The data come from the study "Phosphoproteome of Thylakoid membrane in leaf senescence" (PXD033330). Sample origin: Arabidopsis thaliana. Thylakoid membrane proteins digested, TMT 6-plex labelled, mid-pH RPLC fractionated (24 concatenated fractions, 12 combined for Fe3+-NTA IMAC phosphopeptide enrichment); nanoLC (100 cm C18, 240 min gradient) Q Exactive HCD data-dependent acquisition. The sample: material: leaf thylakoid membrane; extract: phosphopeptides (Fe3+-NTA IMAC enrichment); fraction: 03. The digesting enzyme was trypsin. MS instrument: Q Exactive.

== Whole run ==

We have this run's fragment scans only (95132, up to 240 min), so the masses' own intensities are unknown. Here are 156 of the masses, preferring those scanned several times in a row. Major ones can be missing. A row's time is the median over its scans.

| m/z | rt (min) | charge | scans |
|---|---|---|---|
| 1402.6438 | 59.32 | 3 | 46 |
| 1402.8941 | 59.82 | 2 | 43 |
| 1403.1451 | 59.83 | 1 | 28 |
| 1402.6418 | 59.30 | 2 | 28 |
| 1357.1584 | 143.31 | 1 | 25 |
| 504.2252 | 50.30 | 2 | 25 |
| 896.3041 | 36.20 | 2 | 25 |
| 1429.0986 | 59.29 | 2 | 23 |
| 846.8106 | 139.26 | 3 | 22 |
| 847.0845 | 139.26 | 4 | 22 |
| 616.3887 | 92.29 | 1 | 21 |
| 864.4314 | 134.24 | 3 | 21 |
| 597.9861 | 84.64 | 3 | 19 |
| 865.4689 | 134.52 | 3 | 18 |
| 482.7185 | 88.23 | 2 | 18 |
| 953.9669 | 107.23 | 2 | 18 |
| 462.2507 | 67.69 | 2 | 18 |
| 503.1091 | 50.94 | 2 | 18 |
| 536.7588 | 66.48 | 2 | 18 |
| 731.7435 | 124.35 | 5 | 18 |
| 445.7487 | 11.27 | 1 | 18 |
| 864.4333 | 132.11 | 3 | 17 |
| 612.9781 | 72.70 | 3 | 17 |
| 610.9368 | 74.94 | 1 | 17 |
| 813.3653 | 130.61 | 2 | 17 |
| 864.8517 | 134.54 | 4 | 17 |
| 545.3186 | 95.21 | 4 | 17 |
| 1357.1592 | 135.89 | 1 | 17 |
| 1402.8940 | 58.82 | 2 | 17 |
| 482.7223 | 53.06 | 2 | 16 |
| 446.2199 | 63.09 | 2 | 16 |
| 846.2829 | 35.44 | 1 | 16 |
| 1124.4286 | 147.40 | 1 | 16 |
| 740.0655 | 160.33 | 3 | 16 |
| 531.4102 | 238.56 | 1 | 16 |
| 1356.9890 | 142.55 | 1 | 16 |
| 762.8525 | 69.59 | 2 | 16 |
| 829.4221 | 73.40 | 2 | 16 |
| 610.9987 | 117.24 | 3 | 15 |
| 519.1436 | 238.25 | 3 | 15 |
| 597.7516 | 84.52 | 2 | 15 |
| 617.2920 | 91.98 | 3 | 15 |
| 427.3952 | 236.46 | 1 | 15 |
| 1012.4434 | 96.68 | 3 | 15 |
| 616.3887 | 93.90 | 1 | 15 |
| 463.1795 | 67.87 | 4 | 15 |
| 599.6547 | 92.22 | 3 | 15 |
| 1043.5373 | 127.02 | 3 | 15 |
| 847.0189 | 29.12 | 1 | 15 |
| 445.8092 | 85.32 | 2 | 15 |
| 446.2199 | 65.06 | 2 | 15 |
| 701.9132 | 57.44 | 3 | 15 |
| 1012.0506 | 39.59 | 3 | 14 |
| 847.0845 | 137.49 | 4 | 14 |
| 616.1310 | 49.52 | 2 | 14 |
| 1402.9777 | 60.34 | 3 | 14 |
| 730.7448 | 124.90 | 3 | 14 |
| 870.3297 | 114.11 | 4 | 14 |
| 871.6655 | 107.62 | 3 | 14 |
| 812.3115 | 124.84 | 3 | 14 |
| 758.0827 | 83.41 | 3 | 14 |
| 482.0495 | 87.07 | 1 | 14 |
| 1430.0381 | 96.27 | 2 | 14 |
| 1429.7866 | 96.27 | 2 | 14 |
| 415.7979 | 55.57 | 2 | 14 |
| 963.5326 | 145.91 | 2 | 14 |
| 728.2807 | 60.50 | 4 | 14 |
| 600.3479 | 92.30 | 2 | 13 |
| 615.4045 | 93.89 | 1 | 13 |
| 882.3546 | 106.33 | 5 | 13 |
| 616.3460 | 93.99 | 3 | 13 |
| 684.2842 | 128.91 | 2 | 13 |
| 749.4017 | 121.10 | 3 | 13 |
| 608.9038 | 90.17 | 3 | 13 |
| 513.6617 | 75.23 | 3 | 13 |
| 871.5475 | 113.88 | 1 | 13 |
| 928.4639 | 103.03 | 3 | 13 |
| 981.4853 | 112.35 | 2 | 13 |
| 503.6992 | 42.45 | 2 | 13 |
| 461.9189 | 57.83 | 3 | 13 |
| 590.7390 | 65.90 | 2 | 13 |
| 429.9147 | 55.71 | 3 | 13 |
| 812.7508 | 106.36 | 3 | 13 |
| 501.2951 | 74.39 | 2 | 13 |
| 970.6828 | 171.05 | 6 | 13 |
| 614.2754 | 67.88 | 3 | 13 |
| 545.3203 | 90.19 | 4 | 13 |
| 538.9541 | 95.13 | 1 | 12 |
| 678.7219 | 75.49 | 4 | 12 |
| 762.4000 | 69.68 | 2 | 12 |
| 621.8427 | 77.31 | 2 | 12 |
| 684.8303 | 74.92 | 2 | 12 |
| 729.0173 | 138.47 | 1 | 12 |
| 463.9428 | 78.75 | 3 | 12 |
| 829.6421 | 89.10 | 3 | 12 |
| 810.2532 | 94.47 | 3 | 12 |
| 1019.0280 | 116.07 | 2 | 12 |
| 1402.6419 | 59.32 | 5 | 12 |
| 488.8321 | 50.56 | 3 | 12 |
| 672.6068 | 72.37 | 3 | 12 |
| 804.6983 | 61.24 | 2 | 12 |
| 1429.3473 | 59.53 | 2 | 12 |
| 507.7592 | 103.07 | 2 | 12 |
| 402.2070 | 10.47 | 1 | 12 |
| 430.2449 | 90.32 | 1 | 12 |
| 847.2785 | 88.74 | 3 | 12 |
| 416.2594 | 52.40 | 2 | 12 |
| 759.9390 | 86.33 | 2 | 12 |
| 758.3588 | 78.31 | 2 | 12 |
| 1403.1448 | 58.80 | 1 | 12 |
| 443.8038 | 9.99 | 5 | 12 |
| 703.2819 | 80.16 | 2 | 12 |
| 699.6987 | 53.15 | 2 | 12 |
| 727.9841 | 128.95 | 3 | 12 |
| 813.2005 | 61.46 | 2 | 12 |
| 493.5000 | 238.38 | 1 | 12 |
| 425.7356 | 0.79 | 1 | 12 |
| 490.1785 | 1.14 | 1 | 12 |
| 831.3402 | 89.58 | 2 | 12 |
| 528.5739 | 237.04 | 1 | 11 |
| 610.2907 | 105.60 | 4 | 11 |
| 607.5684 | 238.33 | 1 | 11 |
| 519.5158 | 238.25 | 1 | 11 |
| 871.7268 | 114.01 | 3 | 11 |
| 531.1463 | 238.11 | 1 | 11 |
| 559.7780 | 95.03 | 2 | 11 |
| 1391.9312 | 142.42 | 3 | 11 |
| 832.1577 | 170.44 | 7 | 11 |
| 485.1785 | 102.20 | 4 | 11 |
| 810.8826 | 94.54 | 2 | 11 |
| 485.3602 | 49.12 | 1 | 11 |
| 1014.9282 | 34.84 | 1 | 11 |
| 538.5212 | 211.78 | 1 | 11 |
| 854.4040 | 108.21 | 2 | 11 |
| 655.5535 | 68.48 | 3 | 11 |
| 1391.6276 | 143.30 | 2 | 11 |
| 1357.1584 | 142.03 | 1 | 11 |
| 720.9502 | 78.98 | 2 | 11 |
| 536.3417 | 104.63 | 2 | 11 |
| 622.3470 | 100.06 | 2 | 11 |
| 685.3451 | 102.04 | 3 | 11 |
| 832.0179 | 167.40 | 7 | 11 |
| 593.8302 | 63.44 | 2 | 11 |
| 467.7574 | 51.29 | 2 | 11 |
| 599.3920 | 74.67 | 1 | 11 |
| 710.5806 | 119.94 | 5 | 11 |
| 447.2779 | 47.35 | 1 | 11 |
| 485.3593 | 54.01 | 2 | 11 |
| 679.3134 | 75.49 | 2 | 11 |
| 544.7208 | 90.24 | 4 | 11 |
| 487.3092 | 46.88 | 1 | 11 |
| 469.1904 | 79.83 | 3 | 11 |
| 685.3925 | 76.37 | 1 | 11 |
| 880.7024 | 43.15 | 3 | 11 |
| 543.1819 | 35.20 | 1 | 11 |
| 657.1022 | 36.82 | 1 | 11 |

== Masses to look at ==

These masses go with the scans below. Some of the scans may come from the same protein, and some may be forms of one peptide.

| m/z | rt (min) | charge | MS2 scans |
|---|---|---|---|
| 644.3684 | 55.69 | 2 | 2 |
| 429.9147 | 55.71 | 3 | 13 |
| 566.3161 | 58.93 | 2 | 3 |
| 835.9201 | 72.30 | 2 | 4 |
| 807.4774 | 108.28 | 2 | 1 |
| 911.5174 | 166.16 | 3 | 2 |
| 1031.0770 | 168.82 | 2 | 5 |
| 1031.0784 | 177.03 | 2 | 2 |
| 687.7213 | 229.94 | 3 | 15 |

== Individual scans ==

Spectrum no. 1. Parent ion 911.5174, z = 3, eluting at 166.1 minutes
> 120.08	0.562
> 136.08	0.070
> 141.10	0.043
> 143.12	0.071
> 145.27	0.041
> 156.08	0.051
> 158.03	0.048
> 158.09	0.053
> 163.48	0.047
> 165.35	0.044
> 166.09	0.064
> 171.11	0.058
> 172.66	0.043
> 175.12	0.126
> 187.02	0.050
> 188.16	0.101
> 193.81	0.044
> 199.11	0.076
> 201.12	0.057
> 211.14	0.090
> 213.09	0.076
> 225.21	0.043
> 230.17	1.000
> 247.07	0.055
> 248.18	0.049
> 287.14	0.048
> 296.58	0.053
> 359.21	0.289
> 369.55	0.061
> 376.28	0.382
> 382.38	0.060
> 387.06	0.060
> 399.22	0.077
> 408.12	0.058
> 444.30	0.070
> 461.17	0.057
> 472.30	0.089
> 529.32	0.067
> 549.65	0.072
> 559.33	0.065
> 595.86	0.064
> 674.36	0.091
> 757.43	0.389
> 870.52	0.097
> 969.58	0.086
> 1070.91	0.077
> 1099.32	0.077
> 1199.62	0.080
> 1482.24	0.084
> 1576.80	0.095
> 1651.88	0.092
Assignment: (tmt)-ELGIDIVIEGTGVFVDREGAGK(tmt)
Confidence: 0.90
Peak labels: imm(F) at 120.08 | tag ion at 230.17 | b1 at 359.21 | y1 at 376.28 | internal LGID at 399.22 | a2 at 444.30 | b2 at 472.30 | b3 at 529.32 | b5 at 757.43 | b6 at 870.52 | b7 at 969.58

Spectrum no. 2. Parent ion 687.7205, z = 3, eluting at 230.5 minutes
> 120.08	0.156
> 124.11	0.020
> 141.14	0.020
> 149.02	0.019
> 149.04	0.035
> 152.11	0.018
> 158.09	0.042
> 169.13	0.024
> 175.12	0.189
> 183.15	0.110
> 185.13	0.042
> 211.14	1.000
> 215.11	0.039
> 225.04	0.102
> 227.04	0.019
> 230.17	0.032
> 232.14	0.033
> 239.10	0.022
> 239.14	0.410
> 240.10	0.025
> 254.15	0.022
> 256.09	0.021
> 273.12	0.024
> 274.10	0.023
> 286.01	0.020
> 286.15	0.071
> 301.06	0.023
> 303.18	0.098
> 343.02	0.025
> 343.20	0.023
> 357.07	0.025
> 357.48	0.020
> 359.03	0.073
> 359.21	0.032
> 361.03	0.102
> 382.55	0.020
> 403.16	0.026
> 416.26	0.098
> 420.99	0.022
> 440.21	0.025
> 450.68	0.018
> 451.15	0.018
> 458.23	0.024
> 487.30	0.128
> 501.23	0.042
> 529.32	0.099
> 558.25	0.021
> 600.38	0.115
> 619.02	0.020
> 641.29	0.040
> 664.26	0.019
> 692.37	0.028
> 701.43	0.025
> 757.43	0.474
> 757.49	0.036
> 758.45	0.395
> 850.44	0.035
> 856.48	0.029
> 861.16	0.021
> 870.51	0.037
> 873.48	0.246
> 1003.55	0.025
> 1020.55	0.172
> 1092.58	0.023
Against scan 1, the neutral mass is about 671.39 Da lighter. Shared peaks include that scan's b1, b3, b5 and b6.
Assignment: (tmt)-ELGIDIVIEGTGVFVDR
Confidence: 0.90
Runners-up: (tmt)-ELGIDLVIEGTGVFVDR 0.05
Mass alone cannot separate the I and L versions.
Peak labels for the first candidate: imm(F) at 120.08 | y1-NH3 at 158.09 | y1 at 175.12 | tag ion at 230.17 | y2-NH3 at 273.12 | b1 at 359.21 | b3 at 529.32 | y6 at 692.37 | b5 at 757.43 | y8 at 850.44 | b6 at 870.51 | y10 at 1092.58

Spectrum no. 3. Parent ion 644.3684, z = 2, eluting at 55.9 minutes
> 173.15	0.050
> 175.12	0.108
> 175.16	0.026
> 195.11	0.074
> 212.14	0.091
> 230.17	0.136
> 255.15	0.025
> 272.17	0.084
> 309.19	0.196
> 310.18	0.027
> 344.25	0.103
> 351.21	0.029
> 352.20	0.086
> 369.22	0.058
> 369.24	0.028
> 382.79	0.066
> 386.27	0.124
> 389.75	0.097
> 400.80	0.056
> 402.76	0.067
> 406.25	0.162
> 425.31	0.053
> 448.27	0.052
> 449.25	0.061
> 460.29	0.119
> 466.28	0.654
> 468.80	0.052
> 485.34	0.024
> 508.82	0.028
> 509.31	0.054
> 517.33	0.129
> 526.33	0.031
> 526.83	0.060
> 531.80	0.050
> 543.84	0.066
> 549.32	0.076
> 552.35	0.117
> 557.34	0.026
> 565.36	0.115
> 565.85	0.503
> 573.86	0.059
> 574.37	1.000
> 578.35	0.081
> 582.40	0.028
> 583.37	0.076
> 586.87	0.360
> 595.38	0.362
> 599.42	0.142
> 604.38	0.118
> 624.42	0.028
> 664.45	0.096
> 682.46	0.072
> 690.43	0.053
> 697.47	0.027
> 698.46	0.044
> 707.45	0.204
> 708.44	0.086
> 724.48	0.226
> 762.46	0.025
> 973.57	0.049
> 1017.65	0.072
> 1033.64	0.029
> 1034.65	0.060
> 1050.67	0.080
Assignment: (tmt)-RVRT(ph)PPPR
Confidence: 0.99
Peak labels: y1 at 175.12 | tag ion at 230.17 | y2-NH3 at 255.15 | y2 at 272.17 | y3-H2O at 351.21 | y3-NH3 at 352.20 | y3 at 369.22 | b1 at 386.27 | y4-H2O at 448.27 | y4-NH3 at 449.25 | y4 at 466.28 | b2 at 485.34 | y5-H3PO4 at 549.32 | prec-H3PO4++ at 595.38 | b3-NH3 at 624.42 | b4-H3PO4 at 724.48

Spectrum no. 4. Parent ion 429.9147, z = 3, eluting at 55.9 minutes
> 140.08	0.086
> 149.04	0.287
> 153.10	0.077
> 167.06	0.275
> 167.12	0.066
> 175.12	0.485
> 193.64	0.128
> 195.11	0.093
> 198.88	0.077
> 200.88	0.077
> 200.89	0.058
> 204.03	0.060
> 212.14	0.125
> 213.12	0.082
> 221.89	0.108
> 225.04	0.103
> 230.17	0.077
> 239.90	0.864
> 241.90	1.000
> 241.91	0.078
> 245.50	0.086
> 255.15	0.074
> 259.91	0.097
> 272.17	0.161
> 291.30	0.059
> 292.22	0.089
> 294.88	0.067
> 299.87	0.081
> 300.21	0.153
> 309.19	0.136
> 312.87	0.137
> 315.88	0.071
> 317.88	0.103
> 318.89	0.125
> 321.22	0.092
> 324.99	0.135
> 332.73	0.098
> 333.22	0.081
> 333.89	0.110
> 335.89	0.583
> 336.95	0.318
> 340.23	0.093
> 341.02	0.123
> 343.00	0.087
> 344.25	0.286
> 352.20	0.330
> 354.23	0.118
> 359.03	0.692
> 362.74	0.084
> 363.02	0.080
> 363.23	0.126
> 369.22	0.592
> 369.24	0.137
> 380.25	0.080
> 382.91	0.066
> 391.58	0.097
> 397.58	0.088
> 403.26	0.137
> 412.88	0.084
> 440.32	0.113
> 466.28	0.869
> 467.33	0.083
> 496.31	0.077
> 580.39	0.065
Same neutral mass as scan 3, in a different charge state and at about the same time. Recurring here: scan 3's y1, y2, y3 and y4.
Assignment: (tmt)-RVRT(ph)PPPR
Confidence: 0.99
Peak labels: y1 at 175.12 | b1++ at 193.64 | tag ion at 230.17 | y2-NH3 at 255.15 | y2 at 272.17 | b3++ at 321.22 | y3-NH3 at 352.20 | b4-H3PO4++ at 362.74 | y3 at 369.22 | y4 at 466.28 | b2-H2O at 467.33

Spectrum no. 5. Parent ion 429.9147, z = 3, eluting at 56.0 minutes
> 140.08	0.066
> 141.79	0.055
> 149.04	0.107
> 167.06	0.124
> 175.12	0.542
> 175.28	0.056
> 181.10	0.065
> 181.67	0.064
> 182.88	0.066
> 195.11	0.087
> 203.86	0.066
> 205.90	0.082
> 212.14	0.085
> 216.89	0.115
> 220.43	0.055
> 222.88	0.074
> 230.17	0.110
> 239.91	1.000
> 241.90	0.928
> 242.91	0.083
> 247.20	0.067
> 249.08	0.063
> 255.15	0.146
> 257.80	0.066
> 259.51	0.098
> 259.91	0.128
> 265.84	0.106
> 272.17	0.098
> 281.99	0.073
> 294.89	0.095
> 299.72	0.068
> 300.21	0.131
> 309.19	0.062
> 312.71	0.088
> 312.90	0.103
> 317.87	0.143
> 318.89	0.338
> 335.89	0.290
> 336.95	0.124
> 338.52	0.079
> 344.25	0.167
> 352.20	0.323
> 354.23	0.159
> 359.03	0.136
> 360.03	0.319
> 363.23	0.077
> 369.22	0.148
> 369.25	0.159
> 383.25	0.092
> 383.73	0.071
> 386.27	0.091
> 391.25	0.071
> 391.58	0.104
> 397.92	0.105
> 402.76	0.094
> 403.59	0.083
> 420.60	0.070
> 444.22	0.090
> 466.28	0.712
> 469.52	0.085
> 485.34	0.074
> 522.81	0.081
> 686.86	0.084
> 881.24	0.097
Same precursor as scan 4 and at about the same time. Recurring here: scan 4's y1, y2, y3 and y4.
Assignment: (tmt)-RVRT(ph)PPPR
Confidence: 0.99
Peak labels: y1 at 175.12 | tag ion at 230.17 | y2-NH3 at 255.15 | y2 at 272.17 | b3-NH3++ at 312.71 | y3-NH3 at 352.20 | y3 at 369.22 | b1 at 386.27 | y4 at 466.28 | b2 at 485.34

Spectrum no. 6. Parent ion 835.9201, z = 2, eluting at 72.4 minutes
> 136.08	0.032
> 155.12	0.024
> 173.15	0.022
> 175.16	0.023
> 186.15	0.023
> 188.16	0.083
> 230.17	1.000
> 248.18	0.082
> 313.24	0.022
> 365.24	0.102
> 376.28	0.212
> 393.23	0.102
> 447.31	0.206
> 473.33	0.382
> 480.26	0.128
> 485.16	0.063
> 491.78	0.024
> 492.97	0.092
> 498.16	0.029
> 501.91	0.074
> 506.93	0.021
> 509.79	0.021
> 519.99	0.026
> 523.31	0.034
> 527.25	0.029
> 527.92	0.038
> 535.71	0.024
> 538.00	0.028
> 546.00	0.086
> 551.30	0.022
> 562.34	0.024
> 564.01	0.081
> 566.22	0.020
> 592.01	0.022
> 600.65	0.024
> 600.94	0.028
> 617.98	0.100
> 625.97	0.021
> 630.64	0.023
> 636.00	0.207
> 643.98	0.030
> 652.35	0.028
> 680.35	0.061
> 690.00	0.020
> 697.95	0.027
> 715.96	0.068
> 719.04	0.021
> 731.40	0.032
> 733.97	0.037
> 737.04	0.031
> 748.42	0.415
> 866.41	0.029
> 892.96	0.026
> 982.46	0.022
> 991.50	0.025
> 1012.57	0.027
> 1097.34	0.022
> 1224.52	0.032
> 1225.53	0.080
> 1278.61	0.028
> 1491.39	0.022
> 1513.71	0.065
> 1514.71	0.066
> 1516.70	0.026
Assignment: (tmt)-YSAEGENEDAK(tmt)
Confidence: 0.99
Peak labels: imm(Y) at 136.08 | tag ion at 230.17 | a1 at 365.24 | y1 at 376.28 | b1 at 393.23 | y2 at 447.31 | b2 at 480.26 | a3 at 523.31 | b3 at 551.30 | y3 at 562.34 | a4 at 652.35 | b4 at 680.35 | b6 at 866.41 | y7 at 991.50 | b9 at 1224.52 | y10 at 1278.61

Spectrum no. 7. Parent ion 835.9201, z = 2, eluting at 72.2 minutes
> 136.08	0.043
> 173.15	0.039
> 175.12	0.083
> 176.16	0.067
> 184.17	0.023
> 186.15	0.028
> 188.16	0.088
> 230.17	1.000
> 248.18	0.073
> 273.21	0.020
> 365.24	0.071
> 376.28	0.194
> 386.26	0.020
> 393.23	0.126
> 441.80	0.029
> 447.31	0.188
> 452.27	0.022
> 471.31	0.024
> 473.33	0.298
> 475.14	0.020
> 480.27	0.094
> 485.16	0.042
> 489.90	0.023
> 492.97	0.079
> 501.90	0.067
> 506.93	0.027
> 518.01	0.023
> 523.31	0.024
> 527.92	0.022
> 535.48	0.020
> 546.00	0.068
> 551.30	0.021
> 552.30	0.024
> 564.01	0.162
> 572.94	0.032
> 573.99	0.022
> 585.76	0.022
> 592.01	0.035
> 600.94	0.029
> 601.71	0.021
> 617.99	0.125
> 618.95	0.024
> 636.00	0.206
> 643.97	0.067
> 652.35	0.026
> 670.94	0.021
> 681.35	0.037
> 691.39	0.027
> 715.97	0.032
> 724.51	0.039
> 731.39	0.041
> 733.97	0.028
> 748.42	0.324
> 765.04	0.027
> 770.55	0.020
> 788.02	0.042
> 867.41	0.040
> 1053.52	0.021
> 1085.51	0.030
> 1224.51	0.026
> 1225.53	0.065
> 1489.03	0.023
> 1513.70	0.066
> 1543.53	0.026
The same precursor as scan 6 and at about the same time. The peaks in common include that scan's b1, b2, b3, b9, y1 and y2.
Assignment: (tmt)-YSAEGENEDAK(tmt)
Confidence: 0.99
Peak labels: imm(Y) at 136.08 | tag ion at 230.17 | a1 at 365.24 | y1 at 376.28 | b1 at 393.23 | y2 at 447.31 | a2 at 452.27 | b2 at 480.27 | a3 at 523.31 | b3 at 551.30 | y4 at 691.39 | b9 at 1224.51

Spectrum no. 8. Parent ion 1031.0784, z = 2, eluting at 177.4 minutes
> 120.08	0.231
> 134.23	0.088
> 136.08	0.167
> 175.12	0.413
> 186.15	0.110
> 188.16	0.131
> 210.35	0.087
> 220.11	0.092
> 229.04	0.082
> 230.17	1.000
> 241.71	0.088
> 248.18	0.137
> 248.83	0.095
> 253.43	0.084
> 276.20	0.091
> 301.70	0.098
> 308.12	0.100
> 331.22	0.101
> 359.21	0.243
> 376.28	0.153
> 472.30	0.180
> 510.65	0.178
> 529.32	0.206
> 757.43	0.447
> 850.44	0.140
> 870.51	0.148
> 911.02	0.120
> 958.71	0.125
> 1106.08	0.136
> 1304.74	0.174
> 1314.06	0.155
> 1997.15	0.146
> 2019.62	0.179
The same neutral mass as scan 2, in a different charge state, but 53 min earlier. The peaks in common include scan 2's b1, b3, b5, b6, y1 and y8.
Assignment: (tmt)-ELGIDIVIEGTGVFVDR
Confidence: 0.80
Runners-up: (tmt)-ELGIDLVIEGTGVFVDR 0.05
Mass alone cannot separate the I and L versions.
Peak labels for the first candidate: imm(F) at 120.08 | y1 at 175.12 | tag ion at 230.17 | a1 at 331.22 | b1 at 359.21 | b2 at 472.30 | b3 at 529.32 | b5 at 757.43 | y8 at 850.44 | b6 at 870.51

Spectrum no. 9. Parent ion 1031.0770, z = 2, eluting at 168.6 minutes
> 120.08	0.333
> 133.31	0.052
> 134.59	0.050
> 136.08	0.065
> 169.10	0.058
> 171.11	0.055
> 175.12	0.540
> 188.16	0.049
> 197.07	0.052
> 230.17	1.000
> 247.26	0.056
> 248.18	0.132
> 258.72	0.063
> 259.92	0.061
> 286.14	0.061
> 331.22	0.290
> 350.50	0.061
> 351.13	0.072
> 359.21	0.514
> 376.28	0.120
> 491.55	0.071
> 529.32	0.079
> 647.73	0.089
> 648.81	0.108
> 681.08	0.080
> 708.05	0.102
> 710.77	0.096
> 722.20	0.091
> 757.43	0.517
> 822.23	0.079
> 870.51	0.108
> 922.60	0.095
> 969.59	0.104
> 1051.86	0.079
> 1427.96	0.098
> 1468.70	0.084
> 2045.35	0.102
Same neutral mass as scan 2, at another charge, but 62 min earlier. The peaks in common include scan 2's b1, b3, b5, b6 and y1.
Assignment: (tmt)-ELGIDIVIEGTGVFVDR
Confidence: 0.80
Runners-up: (tmt)-ELGIDLVIEGTGVFVDR 0.05
Mass alone cannot separate the I and L versions.
Peak labels for the first candidate: imm(F) at 120.08 | internal LG at 171.11 | y1 at 175.12 | tag ion at 230.17 | internal GID at 286.14 | a1 at 331.22 | b1 at 359.21 | b3 at 529.32 | b5 at 757.43 | b6 at 870.51 | b7 at 969.59

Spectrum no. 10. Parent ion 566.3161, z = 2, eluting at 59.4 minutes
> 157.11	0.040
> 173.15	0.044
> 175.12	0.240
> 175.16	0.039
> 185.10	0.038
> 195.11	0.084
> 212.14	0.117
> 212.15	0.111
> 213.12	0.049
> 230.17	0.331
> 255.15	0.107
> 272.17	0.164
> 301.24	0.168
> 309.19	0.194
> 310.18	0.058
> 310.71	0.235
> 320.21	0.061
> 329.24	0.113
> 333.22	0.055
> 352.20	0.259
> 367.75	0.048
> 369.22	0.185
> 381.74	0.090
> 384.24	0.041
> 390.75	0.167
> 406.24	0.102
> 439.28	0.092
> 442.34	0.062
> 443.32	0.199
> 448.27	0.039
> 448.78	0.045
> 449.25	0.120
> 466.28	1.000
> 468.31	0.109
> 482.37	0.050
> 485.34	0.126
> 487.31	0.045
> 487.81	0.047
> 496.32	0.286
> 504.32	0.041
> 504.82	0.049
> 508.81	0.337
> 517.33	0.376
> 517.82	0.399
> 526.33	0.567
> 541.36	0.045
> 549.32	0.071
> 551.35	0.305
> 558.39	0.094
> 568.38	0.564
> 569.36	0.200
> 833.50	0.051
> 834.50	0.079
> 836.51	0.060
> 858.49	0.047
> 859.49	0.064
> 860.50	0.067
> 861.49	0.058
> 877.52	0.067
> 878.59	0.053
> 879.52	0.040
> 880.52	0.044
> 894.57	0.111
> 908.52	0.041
Relative to scan 3, the neutral mass is about 156.10 Da lighter. Shared peaks include that scan's y1, y2, y3 and y4. Moved by the same mass: scan 3's b2 to 329.24 (b1 here).
Assignment: (tmt)-VRT(ph)PPPR
Confidence: 0.95
Peak labels: y1-H2O at 157.11 | y1 at 175.12 | internal PP at 195.11 | tag ion at 230.17 | y2-NH3 at 255.15 | y2 at 272.17 | a1 at 301.24 | b1 at 329.24 | b4-H3PO4++ at 333.22 | y3-NH3 at 352.20 | y3 at 369.22 | b5-H3PO4++ at 381.74 | y4-H2O at 448.27 | y4-NH3 at 449.25 | y4 at 466.28 | b2-NH3 at 468.31 | b2 at 485.34 | prec-H3PO4++ at 517.33 | y5-H3PO4 at 549.32 | b3-H3PO4 at 568.38

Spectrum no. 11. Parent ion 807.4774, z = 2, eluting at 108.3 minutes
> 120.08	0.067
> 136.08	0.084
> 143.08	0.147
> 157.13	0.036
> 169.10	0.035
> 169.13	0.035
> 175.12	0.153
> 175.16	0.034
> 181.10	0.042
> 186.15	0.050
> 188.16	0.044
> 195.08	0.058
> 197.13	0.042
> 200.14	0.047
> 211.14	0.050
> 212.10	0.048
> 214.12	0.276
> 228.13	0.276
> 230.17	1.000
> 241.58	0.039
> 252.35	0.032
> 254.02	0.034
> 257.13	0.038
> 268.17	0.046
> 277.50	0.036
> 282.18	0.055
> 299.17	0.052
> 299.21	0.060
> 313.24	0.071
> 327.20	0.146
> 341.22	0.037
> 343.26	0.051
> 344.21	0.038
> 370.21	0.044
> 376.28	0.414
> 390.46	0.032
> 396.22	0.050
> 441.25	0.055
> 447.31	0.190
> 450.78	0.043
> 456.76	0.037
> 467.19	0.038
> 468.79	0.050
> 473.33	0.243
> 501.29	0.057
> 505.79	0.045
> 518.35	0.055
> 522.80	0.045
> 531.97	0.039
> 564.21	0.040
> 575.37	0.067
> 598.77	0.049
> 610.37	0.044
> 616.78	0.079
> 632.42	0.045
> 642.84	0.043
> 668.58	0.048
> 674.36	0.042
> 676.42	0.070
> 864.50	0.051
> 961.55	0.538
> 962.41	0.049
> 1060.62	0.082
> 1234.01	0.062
Assignment: AAALNIVPTSTGAAK(tmt)
Confidence: 0.99
Peak labels: b2 at 143.08 | b3 at 214.12 | tag ion at 230.17 | internal ALN at 299.17 | a4 at 299.21 | b4 at 327.20 | internal LNI at 341.22 | internal AALN at 370.21 | y1 at 376.28 | b5 at 441.25 | y2 at 447.31 | y3 at 518.35 | y4 at 575.37 | y5 at 676.42 | y7 at 864.50 | y8 at 961.55 | y9 at 1060.62

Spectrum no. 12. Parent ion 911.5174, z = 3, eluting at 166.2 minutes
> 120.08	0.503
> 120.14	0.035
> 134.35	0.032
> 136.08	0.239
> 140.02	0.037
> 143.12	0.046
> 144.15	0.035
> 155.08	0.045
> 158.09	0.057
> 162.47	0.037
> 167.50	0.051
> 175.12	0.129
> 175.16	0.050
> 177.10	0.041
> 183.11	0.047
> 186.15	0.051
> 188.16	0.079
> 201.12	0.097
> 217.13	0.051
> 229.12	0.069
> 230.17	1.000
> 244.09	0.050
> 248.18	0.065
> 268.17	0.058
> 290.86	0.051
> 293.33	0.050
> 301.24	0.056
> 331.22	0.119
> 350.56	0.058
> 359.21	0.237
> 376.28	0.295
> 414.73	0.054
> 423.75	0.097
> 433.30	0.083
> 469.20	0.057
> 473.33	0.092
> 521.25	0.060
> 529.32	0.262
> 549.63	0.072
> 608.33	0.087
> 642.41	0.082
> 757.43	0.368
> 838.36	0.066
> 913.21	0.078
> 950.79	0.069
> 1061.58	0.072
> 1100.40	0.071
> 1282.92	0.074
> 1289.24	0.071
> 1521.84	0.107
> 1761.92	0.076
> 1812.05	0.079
The same precursor as scan 1 and at about the same time. Recurring here: that scan's b1, b3, b5 and y1.
Assignment: (tmt)-ELGIDIVIEGTGVFVDREGAGK(tmt)
Confidence: 0.90
Peak labels: imm(F) at 120.08 | tag ion at 230.17 | a1 at 331.22 | b1 at 359.21 | y1 at 376.28 | y6++ at 423.75 | y2 at 433.30 | b3 at 529.32 | b4 at 642.41 | b5 at 757.43 | y13 at 1521.84

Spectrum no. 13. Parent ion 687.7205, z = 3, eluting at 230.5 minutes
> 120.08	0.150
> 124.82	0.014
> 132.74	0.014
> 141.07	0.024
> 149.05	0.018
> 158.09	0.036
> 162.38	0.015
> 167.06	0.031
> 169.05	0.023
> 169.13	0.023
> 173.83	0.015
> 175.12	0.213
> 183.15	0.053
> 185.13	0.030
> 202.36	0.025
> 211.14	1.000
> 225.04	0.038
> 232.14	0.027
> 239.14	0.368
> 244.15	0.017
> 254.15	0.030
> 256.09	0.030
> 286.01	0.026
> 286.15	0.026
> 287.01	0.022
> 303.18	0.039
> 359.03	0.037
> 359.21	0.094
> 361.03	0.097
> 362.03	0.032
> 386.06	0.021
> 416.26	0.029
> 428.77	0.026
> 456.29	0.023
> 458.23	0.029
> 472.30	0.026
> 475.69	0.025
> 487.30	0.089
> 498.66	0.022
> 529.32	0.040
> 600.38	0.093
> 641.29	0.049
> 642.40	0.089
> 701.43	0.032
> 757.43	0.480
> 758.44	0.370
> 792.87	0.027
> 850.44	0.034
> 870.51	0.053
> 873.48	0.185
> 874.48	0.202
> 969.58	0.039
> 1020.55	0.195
The same precursor as scan 2 and at about the same time. The peaks in common include scan 2's b1, b3, b5, b6, y1 and y8.
Assignment: (tmt)-ELGIDIVIEGTGVFVDR
Confidence: 0.90
Runners-up: (tmt)-ELGIDLVIEGTGVFVDR 0.05
Mass alone cannot separate the I and L versions.
Peak labels for the first candidate: imm(F) at 120.08 | y1-NH3 at 158.09 | y1 at 175.12 | b1 at 359.21 | b2 at 472.30 | b3 at 529.32 | b4 at 642.40 | b5 at 757.43 | y8 at 850.44 | b6 at 870.51 | b7 at 969.58

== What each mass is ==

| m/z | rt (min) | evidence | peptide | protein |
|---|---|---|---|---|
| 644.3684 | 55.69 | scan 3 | (tmt)-RVRT(ph)PPPR | RPS26A (or a close relative) |
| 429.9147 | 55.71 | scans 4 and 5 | (tmt)-RVRT(ph)PPPR | RPS26A (or a close relative) |
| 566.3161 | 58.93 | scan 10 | (tmt)-VRT(ph)PPPR | RPS26A (or a close relative) |
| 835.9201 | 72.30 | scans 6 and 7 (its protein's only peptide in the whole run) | (tmt)-YSAEGENEDAK(tmt) | FBA3 (rests on one peptide) |
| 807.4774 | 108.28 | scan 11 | AAALNIVPTSTGAAK(tmt) | GAPA1 (or a close relative) |
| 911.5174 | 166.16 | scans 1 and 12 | (tmt)-ELGIDIVIEGTGVFVDREGAGK(tmt) | GAPA1 |
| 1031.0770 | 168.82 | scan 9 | (tmt)-ELGIDIVIEGTGVFVDR (I or L uncertain) | GAPA1 (or a close relative) |
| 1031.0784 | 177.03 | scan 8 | (tmt)-ELGIDIVIEGTGVFVDR (I or L uncertain) | GAPA1 (or a close relative) |
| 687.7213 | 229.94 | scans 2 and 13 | (tmt)-ELGIDIVIEGTGVFVDR | GAPA1 (or a close relative) |

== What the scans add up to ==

- Scans 1, 2, 8, 9, 11, 12 and 13: 3 peptides of Glyceraldehyde-3-phosphate dehydrogenase GAPA1, chloroplastic (GAPA1, P25856). These scans cover residues 149-170 and 261-275 of its 396 residues. 2 of the peptides could also come from a close relative.
- Scans 3, 4, 5 and 10: 2 peptides of Small ribosomal subunit protein eS26y (RPS26A, P49206). These scans cover residues 93-100 of its 131 residues. Each could also come from a close relative.